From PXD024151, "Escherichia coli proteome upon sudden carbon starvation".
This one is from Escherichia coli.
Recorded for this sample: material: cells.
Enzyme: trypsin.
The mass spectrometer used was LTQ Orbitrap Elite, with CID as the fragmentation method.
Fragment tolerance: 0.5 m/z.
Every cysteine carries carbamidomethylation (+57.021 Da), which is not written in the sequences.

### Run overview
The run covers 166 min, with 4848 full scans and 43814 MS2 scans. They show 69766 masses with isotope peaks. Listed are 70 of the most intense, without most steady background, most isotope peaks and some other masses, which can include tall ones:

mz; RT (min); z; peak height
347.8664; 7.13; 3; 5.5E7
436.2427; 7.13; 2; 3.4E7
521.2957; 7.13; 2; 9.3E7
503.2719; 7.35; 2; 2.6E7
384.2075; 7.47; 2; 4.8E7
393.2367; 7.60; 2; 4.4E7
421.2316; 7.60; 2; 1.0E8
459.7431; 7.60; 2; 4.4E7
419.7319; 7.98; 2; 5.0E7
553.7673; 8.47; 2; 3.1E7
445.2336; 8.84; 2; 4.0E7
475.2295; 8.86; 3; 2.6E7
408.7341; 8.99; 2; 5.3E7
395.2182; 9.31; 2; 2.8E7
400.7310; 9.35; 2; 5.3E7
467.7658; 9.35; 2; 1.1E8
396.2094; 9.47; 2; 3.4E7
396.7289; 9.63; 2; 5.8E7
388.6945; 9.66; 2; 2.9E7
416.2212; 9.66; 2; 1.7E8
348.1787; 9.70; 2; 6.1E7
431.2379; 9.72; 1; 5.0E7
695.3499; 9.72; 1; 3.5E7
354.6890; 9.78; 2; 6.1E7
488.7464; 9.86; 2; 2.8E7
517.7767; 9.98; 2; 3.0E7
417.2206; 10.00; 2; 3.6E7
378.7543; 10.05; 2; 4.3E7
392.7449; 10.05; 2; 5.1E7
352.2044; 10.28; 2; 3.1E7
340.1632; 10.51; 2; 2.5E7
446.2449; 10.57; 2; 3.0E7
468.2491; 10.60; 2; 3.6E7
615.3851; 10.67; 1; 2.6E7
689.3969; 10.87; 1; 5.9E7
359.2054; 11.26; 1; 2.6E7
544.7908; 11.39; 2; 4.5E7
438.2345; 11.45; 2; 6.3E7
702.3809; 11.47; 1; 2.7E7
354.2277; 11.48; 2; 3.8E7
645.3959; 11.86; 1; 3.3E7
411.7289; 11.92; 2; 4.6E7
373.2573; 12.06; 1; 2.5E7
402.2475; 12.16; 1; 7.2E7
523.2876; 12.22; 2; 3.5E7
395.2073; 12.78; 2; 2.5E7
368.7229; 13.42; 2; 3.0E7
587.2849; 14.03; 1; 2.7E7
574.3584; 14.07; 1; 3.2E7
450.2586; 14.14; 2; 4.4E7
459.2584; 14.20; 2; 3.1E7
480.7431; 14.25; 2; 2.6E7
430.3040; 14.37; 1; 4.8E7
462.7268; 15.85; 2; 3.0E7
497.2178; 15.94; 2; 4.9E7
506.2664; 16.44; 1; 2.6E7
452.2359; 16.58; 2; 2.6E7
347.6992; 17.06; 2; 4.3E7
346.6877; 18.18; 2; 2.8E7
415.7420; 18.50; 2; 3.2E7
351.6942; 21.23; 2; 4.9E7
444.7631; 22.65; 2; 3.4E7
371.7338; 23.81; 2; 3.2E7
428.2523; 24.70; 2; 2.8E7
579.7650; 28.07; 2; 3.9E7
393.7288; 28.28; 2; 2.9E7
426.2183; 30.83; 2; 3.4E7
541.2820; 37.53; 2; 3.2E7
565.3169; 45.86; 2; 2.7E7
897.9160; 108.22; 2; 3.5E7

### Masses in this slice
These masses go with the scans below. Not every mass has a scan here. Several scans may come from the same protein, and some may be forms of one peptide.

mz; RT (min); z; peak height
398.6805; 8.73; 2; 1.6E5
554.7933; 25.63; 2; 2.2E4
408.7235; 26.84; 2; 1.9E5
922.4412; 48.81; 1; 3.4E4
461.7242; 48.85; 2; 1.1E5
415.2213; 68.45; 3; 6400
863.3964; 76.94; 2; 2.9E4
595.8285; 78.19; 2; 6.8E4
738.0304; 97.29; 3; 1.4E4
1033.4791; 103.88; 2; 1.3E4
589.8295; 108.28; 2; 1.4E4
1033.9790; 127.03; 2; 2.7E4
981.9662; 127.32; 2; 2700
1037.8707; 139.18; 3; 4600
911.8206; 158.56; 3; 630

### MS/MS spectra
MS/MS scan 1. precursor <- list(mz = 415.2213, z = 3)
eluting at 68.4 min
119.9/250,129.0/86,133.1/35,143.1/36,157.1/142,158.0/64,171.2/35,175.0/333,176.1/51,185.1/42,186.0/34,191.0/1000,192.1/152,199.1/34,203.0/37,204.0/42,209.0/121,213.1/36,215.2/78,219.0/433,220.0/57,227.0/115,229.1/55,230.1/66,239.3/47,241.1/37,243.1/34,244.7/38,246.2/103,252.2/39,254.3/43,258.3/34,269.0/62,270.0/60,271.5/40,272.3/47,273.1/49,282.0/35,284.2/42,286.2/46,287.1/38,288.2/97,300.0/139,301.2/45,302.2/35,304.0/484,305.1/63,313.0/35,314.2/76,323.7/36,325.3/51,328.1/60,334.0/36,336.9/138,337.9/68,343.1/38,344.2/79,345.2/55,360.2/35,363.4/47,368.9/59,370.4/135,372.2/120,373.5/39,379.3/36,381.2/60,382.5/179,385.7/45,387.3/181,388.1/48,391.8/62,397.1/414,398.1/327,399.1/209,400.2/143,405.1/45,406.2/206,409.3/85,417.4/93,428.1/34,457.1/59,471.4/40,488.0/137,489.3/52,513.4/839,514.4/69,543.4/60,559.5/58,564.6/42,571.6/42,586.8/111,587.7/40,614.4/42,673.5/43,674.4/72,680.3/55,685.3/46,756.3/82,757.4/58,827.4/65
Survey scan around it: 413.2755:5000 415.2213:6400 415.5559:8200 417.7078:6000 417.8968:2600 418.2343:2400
Putative IDs:
1. AFTHIDAALER, probability 99%
Labelled peaks: a2 191.0, y9(2+) 513.4, y2 304.0, b2 219.0, y1 175.0, immonium F 119.9, y1-H2O 157.1, y4 488.0, y3(2+) 209.0, y10(2+) 586.8, precursor-H2O(3+) 409.3, b7 756.3, b8 827.4, b4 457.1, b6 685.3

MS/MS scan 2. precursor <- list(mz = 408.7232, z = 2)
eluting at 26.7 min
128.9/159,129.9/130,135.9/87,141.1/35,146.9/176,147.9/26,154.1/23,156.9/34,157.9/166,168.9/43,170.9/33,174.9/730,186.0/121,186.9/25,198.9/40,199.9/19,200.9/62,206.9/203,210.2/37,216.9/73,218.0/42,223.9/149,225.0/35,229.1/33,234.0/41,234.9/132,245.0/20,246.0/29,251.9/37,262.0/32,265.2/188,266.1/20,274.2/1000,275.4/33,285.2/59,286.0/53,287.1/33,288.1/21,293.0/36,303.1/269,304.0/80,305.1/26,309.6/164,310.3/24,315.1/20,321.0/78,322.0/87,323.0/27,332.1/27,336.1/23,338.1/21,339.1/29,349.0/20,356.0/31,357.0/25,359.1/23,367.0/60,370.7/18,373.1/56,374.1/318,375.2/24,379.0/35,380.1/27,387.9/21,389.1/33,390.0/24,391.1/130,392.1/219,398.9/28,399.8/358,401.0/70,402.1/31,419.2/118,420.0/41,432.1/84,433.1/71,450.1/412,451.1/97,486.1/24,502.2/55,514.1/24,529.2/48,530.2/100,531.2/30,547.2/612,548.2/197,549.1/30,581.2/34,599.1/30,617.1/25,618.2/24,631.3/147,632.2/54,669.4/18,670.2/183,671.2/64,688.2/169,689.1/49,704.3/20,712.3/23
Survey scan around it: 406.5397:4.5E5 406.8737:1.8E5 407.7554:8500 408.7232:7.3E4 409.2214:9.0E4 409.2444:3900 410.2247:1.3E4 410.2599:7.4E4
Putative IDs:
1. (pyro)-QSAPFRK, probability 98%
Labelled peaks: y4(2+) 274.2, y4 547.2, y3 450.1, precursor-H2O(2+) 399.8, y2 303.1, y4+i 548.2, b6 670.2, y1 146.9, y5(2+) 309.6, y4-NH3 530.2, y3+i 451.1, y3-H2O 432.1, b6+i 671.2, b4 367.0, b2 198.9, a2 170.9, y4-NH3+i 531.2, b5 514.1, b4-H2O 349.0

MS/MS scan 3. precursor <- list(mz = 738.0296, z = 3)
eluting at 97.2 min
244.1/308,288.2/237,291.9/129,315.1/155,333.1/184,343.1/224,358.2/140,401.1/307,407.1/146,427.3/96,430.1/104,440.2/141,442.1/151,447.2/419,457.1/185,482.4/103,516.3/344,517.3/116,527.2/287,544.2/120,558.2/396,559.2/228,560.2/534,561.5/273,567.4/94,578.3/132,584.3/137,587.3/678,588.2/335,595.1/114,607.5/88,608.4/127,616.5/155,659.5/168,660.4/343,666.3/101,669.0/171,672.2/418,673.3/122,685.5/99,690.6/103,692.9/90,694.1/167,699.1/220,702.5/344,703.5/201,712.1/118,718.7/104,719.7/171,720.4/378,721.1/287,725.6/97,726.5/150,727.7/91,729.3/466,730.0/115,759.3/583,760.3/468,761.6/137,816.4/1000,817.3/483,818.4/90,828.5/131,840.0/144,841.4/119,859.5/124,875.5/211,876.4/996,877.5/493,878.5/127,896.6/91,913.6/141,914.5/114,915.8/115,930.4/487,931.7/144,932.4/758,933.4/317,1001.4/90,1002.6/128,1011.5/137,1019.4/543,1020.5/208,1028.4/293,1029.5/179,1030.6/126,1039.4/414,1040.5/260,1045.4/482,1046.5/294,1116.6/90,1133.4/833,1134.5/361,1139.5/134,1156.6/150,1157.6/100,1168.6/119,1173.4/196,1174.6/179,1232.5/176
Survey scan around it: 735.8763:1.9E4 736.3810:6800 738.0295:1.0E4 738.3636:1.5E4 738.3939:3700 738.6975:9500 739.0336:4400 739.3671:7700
Putative IDs:
1. KQTSLNGFYQDNGGDADLLR, probability 99%
Labelled peaks: y8 816.4, b8 876.4, y5 587.3, y7 759.3, b19(2+) 1019.4, b8+i 877.5, y9 930.4, y8+i 817.3, y10 1045.4, b7 729.3, b6 672.2, b9 1039.4, b5 558.2, y4 516.3, y5+i 588.2, y3 401.1, y10+i 1046.5, b9+i 1040.5, y2 288.2, y11 1173.4, y11+i 1174.6, y12(2+) 669.0, b16-H2O(2+) 840.0, b3 358.2, b10(2+) 584.3, b6+i 673.3, y4+i 517.3

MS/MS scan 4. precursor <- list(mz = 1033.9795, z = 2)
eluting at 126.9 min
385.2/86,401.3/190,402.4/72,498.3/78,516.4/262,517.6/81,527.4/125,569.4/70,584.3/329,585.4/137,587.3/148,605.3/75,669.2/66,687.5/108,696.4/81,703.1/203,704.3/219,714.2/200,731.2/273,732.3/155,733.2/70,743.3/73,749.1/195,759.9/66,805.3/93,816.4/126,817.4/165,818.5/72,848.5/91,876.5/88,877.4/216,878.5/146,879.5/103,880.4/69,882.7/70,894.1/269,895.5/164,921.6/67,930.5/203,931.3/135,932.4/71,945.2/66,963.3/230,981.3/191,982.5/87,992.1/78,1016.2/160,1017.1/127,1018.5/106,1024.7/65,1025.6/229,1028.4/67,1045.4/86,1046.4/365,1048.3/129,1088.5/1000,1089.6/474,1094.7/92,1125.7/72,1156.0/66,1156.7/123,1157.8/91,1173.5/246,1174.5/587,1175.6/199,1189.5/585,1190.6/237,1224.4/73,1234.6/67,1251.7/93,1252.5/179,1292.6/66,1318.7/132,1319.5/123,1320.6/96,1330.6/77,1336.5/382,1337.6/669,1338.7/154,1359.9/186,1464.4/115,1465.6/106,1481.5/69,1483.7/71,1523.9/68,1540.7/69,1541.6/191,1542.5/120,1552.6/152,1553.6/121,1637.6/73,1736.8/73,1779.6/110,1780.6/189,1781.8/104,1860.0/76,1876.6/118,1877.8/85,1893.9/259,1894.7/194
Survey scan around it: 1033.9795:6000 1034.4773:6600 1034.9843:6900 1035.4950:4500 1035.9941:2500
Relative to scan 3, this peptide measures about 145.12 Da lighter. The peaks in common include scan 3's y3, y4, y5, y8, y9, y10 and y11. Shifted by that mass: scan 3's b6 to 527.4 (b5 here), b7 to 584.3 (b6 here), b8 to 731.2 (b7 here), b9 to 894.1 (b8 here).
Putative IDs:
1. (pyro)-QTSLNGFYQDNGGDADLLR, probability 99%
Labelled peaks: a13 1337.6, y12 1336.5, b6 584.3, b7 731.2, b8 894.1, y4 516.4, y11 1173.5, b8-NH3 877.4, y9 930.5, b7-NH3 714.2, y3 401.3, b7+i 732.3, y5 587.3, b8-NH3+i 878.5, b6+i 585.4, y9+i 931.3, y8 816.4, b5 527.4, b17 1779.6, b8-H2O 876.5, a4 385.2, y10 1045.4, y4-H2O 498.3, y15-NH3 1637.6, y3+i 402.4, y13 1483.7, y5-H2O 569.4, y14 1540.7, b11-NH3 1234.6, y10-NH3 1028.4

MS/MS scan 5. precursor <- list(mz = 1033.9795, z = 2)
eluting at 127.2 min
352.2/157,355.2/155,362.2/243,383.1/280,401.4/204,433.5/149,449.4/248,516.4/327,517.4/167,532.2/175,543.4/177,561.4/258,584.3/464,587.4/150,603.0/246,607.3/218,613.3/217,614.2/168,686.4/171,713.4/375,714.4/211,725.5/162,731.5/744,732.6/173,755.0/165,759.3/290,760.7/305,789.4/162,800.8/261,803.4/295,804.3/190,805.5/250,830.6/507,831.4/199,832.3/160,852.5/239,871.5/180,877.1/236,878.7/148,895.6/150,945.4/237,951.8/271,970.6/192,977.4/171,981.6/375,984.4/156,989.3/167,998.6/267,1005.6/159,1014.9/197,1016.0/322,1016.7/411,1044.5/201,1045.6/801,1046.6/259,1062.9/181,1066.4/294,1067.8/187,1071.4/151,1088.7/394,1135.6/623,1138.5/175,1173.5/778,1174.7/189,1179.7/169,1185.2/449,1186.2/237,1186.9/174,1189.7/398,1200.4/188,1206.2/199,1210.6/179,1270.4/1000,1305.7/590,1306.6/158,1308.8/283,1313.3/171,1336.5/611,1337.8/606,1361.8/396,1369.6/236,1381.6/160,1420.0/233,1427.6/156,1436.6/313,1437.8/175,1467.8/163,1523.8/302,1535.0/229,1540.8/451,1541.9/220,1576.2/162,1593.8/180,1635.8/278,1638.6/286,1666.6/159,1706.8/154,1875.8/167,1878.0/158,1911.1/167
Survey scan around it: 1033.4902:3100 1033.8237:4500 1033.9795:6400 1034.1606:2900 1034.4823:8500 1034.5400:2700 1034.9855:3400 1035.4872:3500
The same precursor as scan 4 and at about the same time. The peaks in common include scan 4's b7, y3, y4, y5, y10, y11, y12 and y14.
Putative IDs:
1. (pyro)-QTSLNGFYQDNGGDADLLR, probability 99%
Labelled peaks: y10 1045.6, y11 1173.5, b7 731.5, y12 1336.5, b6 584.3, y14 1540.8, b7-H2O 713.4, y4 516.4, y7 759.3, y10+i 1046.6, y14+i 1541.9, y3 401.4, y11+i 1174.7, b7+i 732.6, b16 1666.6, b9-NH3 1005.6, y5 587.4

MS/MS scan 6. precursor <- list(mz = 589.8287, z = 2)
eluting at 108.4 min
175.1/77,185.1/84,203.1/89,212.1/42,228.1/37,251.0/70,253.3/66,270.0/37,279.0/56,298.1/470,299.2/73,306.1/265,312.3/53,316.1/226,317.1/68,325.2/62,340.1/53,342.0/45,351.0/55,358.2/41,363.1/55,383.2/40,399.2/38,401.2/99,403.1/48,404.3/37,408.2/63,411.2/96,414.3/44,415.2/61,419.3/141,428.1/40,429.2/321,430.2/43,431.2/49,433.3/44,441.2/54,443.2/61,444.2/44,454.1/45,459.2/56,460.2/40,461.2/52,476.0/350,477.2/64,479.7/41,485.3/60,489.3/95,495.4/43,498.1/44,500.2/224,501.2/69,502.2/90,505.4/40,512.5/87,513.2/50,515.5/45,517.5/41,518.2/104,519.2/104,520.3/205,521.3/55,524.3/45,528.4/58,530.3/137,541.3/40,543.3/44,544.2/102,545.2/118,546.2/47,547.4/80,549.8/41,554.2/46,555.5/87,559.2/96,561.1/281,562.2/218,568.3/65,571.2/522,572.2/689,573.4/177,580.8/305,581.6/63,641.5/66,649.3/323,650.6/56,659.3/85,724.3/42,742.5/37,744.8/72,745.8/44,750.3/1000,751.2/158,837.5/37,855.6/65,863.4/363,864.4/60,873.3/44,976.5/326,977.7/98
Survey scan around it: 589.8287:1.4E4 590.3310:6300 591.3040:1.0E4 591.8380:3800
Putative IDs:
1. TTLLTETLMR, probability 99%
Labelled peaks: y6 750.3, b3-H2O 298.1, y7 863.4, y8 976.5, y5 649.3, b4 429.2, precursor-H2O(2+) 580.8, y2 306.1, b3 316.1, y4 520.3, y6+i 751.2, y3 419.3, b5 530.3, a4 or y3-H2O 401.2, y8+i 977.7, b4-H2O 411.2, y8(2+) 489.3, y4-H2O or a5 502.2, b2 203.1, b6 659.3, b2-H2O 185.1, y7+i 864.4, y4+i 521.3, b4+i 430.2, b7-H2O 742.5

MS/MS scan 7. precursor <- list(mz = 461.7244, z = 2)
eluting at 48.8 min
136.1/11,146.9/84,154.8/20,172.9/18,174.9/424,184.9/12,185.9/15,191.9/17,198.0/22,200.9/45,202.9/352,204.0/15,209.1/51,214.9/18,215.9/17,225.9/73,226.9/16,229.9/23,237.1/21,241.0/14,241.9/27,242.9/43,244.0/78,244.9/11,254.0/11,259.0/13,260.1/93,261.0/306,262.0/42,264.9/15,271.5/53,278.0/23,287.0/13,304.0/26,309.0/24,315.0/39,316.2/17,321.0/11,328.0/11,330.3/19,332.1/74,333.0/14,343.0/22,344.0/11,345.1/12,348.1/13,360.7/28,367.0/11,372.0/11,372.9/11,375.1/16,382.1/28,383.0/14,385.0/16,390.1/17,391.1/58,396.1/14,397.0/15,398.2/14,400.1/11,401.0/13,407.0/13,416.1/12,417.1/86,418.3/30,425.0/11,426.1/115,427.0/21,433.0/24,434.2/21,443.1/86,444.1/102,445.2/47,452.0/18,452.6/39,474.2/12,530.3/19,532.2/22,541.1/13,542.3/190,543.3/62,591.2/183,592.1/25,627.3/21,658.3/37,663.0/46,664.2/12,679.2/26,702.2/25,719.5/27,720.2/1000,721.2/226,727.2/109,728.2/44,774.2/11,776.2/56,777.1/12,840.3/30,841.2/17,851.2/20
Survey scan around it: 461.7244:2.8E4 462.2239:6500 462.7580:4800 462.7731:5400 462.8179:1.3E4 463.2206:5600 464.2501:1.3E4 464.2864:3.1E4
Putative IDs:
1. AMEEAMIK, probability 99%
Labelled peaks: y6 720.2, a2 174.9, b2 202.9, y6+i 721.2, y5 591.2, y7(2+) 426.1, b4-NH3 or y4-H2O 444.1, y2 260.1, b4-H2O 443.1, y7-H2O(2+) 417.1, y1 146.9, b3 332.1, y3 391.1, b7 776.2, b6 663.0, precursor-H2O(2+) 452.6, a3 304.0, y5+i 592.1, y6-H2O 702.2, a4 433.0, b5 532.2, b6+i 664.2, b7+i 777.1

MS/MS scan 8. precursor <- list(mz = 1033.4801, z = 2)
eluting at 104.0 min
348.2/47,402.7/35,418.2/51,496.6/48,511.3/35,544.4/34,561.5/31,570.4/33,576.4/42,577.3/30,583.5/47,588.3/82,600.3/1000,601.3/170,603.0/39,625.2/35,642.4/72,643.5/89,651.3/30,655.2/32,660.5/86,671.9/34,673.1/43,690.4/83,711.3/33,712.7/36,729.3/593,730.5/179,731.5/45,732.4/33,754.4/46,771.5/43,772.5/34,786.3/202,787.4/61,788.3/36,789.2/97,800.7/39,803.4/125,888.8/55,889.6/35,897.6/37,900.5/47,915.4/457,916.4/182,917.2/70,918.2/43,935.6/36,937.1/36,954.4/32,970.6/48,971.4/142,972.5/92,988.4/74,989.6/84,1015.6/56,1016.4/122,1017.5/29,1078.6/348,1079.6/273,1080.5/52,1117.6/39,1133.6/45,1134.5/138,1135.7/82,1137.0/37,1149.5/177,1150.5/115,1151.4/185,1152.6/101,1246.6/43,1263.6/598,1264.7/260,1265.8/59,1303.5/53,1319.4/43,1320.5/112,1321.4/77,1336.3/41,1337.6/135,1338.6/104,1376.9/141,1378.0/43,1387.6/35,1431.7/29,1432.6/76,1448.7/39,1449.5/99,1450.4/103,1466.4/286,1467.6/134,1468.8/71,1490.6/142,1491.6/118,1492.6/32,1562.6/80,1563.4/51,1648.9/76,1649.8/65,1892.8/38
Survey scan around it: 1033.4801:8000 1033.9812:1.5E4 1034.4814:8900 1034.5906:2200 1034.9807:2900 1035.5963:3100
Putative IDs:
1. CEQSANINAYWEPNTLR, probability 99%
Labelled peaks: y5 600.3, y10 1263.6, y6 729.3, y7 915.4, y8 1078.6, y8+i 1079.6, y10+i 1264.7, b7-NH3 786.3, b10 1151.4, y7+i 916.4, y9 1149.5, y5+i 601.3, b9-NH3 971.4, y12 1490.6, b10-NH3 1134.5, b11 1337.6, b7 803.4, y12+i 1491.6, y9+i 1150.5, b11-NH3 1320.5, b11+i 1338.6, b12-NH3+i 1450.4, b10+i 1152.6, b12-NH3 1449.5, b9-NH3+i 972.5, b6 690.4, b11-NH3+i 1321.4, y14 1648.9, b9 988.4, y14+i 1649.8, b7-NH3+i 787.4, b3 418.2, y10-NH3 1246.6, b6-NH3 673.1, b12-H2O 1448.7, y6-H2O 711.3

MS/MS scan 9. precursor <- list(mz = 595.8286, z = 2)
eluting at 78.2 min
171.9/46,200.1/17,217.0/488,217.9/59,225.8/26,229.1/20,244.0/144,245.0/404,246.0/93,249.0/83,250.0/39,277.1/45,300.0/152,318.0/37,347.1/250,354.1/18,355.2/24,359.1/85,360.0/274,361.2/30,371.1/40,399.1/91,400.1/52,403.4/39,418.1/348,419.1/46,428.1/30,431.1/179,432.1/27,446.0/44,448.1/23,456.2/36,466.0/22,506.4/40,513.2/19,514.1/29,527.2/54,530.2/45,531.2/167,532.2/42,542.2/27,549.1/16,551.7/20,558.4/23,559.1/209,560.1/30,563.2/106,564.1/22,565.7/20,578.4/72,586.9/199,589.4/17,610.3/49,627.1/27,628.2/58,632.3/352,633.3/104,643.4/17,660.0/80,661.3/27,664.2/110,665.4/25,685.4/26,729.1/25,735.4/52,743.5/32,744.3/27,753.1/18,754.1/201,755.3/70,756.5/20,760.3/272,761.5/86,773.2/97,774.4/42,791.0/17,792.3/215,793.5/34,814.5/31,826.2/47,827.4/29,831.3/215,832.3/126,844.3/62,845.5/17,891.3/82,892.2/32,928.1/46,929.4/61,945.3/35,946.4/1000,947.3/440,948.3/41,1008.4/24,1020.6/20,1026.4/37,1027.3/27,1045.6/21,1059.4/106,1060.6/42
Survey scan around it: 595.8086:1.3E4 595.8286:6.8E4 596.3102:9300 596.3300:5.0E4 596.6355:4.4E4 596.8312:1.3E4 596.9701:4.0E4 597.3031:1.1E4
Putative IDs:
1. MLDAQTIATVK, probability 99%
Labelled peaks: y9 946.4, a2 217.0, y9+i 947.3, b2 245.0, y6 632.3, y4 418.1, b3 360.0, y7 760.3, y3 347.1, y8 831.3, b5 559.1, precursor-H2O(2+) 586.9, b4 431.1, y5 531.2, y8+i 832.3, y10 1059.4, y6+i 633.3, b7 773.2, y2 246.0, y7+i 761.5, b8 844.3, y9-NH3 929.4, b8-H2O 826.2, y4+i 419.1, y5+i 532.2, b7+i 774.4, b10-H2O 1026.4, b9 945.3, b3+i 361.2, b5+i 560.1, b8-H2O+i 827.4, b5-NH3 542.2, b4+i 432.1, y2-NH3 229.1, y5-H2O 513.2, b8+i 845.5

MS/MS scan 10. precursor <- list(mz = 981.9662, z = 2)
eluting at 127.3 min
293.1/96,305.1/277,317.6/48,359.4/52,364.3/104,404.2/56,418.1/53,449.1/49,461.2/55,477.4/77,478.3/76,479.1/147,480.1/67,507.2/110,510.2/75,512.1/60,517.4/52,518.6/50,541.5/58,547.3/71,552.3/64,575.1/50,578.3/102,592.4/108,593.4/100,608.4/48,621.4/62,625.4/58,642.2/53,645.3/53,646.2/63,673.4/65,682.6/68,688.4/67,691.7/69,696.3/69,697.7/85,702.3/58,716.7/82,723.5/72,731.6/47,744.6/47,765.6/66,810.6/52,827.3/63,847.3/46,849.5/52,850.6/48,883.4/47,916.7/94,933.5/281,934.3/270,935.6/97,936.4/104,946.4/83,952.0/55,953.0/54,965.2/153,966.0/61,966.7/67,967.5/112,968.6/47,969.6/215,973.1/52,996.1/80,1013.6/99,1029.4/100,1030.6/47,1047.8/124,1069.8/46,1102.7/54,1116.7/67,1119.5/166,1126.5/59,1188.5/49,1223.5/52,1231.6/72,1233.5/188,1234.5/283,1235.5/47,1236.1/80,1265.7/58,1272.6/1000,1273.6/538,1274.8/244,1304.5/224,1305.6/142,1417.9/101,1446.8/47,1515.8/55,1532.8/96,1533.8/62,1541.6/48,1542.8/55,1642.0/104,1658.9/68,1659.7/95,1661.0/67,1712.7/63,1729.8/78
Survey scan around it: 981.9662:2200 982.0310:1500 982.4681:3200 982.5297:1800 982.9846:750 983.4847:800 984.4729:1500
Putative IDs:
1. NGEMNLANWCQQLVASK, probability 99%
Labelled peaks: y8 933.5, y3 305.1, y11 1304.5, y10 1233.5, y9 1119.5, y11+i 1305.6, b15 1729.8, b15-NH3 1712.7, b8-NH3 827.3, a7 702.3, b6-NH3 642.2, y6 645.3, y5 517.4, b13-H2O 1541.6

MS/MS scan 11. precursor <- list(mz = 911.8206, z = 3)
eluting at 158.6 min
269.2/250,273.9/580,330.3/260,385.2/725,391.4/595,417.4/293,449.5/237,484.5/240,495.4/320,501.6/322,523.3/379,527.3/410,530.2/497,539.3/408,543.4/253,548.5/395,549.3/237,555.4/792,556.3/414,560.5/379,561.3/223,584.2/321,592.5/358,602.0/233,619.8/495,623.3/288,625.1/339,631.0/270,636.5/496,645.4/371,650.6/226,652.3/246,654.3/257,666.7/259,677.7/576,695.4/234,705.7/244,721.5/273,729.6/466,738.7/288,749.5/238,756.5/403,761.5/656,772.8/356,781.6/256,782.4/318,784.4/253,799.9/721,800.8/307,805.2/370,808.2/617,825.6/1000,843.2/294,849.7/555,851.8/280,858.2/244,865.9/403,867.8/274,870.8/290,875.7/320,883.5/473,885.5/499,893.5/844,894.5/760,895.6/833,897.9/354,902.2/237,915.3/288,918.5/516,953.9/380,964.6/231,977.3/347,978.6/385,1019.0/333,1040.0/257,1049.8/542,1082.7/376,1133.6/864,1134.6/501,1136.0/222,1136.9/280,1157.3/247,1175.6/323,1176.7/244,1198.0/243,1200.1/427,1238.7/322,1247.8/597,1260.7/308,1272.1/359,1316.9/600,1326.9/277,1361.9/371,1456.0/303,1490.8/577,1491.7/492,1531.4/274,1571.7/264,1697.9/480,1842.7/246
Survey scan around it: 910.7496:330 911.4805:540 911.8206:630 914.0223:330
Putative IDs: no peptide assigned

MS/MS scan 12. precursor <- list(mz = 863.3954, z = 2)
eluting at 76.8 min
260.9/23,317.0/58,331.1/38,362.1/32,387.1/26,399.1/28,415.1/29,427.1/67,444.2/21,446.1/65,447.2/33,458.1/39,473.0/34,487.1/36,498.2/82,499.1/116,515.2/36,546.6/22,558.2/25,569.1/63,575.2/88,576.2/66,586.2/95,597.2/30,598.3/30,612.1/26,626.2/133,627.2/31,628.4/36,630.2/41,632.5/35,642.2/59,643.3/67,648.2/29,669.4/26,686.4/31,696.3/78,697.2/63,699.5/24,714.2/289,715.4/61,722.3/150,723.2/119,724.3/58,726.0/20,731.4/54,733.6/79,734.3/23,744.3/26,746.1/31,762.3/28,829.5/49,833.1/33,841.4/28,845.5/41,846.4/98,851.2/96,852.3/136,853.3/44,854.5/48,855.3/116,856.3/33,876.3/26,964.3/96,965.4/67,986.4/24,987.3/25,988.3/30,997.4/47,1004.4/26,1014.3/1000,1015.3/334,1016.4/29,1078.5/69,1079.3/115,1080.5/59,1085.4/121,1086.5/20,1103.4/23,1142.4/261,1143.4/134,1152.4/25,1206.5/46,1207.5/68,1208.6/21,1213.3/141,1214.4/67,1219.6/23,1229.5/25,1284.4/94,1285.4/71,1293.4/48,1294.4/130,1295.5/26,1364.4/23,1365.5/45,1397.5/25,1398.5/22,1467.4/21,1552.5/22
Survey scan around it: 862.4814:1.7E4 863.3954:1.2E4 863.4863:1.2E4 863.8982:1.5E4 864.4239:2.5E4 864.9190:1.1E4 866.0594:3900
Putative IDs:
1. METASQNLEFEEAAR, probability 90%
Labelled peaks: y6 722.3, precursor-NH3(2+) 855.3, y7 851.2, y8 964.3, y5 575.2, y9 1078.5, y8+i 965.4, y4 446.1, y3 317.0, y11 1293.4, y10 1206.5, b6-H2O 630.2, b3 362.1, b6 648.2, b4-H2O 415.1, b7 762.3, b7-H2O 744.3, b9 1004.4, b9-NH3 987.3, y5-NH3 558.2, b9-H2O 986.4, b2 260.9, y12 1364.4

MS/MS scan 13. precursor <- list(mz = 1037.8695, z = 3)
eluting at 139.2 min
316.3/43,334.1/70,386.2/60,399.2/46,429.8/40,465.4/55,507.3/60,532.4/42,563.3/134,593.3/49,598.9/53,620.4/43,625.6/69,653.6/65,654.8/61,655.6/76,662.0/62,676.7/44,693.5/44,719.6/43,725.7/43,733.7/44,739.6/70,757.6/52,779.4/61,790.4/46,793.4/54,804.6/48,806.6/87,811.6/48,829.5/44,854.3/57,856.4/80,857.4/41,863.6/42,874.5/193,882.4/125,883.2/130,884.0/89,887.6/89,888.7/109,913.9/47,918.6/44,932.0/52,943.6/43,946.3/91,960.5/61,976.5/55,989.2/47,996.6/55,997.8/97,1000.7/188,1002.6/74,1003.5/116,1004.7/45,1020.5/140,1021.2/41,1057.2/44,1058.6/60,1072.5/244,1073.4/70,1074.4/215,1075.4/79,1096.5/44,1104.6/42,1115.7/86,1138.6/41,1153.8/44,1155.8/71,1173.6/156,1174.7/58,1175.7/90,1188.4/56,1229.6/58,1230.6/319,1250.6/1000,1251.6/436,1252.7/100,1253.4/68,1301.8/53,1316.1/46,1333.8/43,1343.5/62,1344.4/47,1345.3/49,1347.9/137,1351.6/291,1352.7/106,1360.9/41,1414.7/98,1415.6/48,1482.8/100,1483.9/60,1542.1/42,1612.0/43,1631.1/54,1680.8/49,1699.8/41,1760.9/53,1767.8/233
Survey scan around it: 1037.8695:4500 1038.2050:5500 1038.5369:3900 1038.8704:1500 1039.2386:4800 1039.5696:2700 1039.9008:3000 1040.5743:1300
Putative IDs:
1. VFSNDKIQAANIINTMTPGDVYQTLTTR, probability 99%
Labelled peaks: y11 1250.6, y11+i 1251.6, y12 1351.6, b10 1074.4, b5 563.3, y7 882.4, b9 1003.5, y24(3+) 888.7, y12+i 1352.7, y13 1482.8, b13 1414.7, b15-H2O(2+) 806.6, b21(2+) 1115.7, b10+i 1075.4, b3 334.1, y13+i 1483.9, b16 1760.9, b13+i 1415.6, b9+i 1004.7, y9 1096.5

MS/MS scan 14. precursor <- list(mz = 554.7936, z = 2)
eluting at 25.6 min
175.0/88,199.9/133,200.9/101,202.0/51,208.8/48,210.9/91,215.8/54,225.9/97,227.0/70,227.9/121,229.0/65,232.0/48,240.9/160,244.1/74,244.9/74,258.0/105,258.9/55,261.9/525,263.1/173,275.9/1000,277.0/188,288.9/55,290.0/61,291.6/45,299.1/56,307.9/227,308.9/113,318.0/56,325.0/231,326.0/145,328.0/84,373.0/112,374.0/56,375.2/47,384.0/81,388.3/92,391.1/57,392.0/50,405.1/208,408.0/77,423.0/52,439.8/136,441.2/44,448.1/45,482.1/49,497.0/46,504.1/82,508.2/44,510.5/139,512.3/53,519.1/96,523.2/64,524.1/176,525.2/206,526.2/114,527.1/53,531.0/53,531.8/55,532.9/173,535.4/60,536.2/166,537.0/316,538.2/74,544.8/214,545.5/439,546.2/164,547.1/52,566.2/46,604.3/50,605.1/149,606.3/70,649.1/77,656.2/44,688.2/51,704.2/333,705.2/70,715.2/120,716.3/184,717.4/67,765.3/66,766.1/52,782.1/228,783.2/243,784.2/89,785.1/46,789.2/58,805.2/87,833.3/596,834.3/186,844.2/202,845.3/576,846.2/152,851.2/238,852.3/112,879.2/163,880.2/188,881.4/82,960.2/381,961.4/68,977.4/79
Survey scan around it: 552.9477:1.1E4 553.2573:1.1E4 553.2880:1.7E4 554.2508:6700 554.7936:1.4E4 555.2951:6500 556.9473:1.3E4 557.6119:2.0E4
Putative IDs:
1. TRFVAEETR, probability 98%
Labelled peaks: y2 275.9, b7 833.3, precursor-H2O(2+) 545.5, y6 704.2, y7 851.2, y3 or b3 405.1, y5 605.1, y7+i 852.3, b2 258.0, y1 175.0, b4 or y8(2+) 504.1, y5+i 606.3, y6+i 705.2

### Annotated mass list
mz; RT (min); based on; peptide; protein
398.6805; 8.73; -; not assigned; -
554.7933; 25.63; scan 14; TRFVAEETR; purR
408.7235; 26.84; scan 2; (pyro)-QSAPFRK; zapD
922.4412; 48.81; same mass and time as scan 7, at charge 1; AMEEAMIK; purR
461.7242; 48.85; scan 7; AMEEAMIK; purR
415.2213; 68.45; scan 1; AFTHIDAALER; yccS
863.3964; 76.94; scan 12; METASQNLEFEEAAR; uvrC
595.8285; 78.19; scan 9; MLDAQTIATVK; hmp
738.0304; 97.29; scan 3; KQTSLNGFYQDNGGDADLLR; zapD
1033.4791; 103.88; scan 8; CEQSANINAYWEPNTLR; ynfB
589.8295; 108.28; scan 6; TTLLTETLMR; hypB
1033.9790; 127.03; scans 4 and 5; (pyro)-QTSLNGFYQDNGGDADLLR; zapD
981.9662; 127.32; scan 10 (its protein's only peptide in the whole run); NGEMNLANWCQQLVASK; sgrR (rests on one peptide)
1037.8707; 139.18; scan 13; VFSNDKIQAANIINTMTPGDVYQTLTTR; mltC
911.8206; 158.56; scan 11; not assigned; -

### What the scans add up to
- Scans 2, 3, 4 and 5: 3 peptides of Cell division protein ZapD (zapD, Q8X988). These scans cover residues 177-202 of its 247 residues.
- Scans 7 and 14: 2 peptides of HTH-type transcriptional repressor PurR (purR, P0ACP8). These scans cover residues 25-33 and 203-210 of its 341 residues.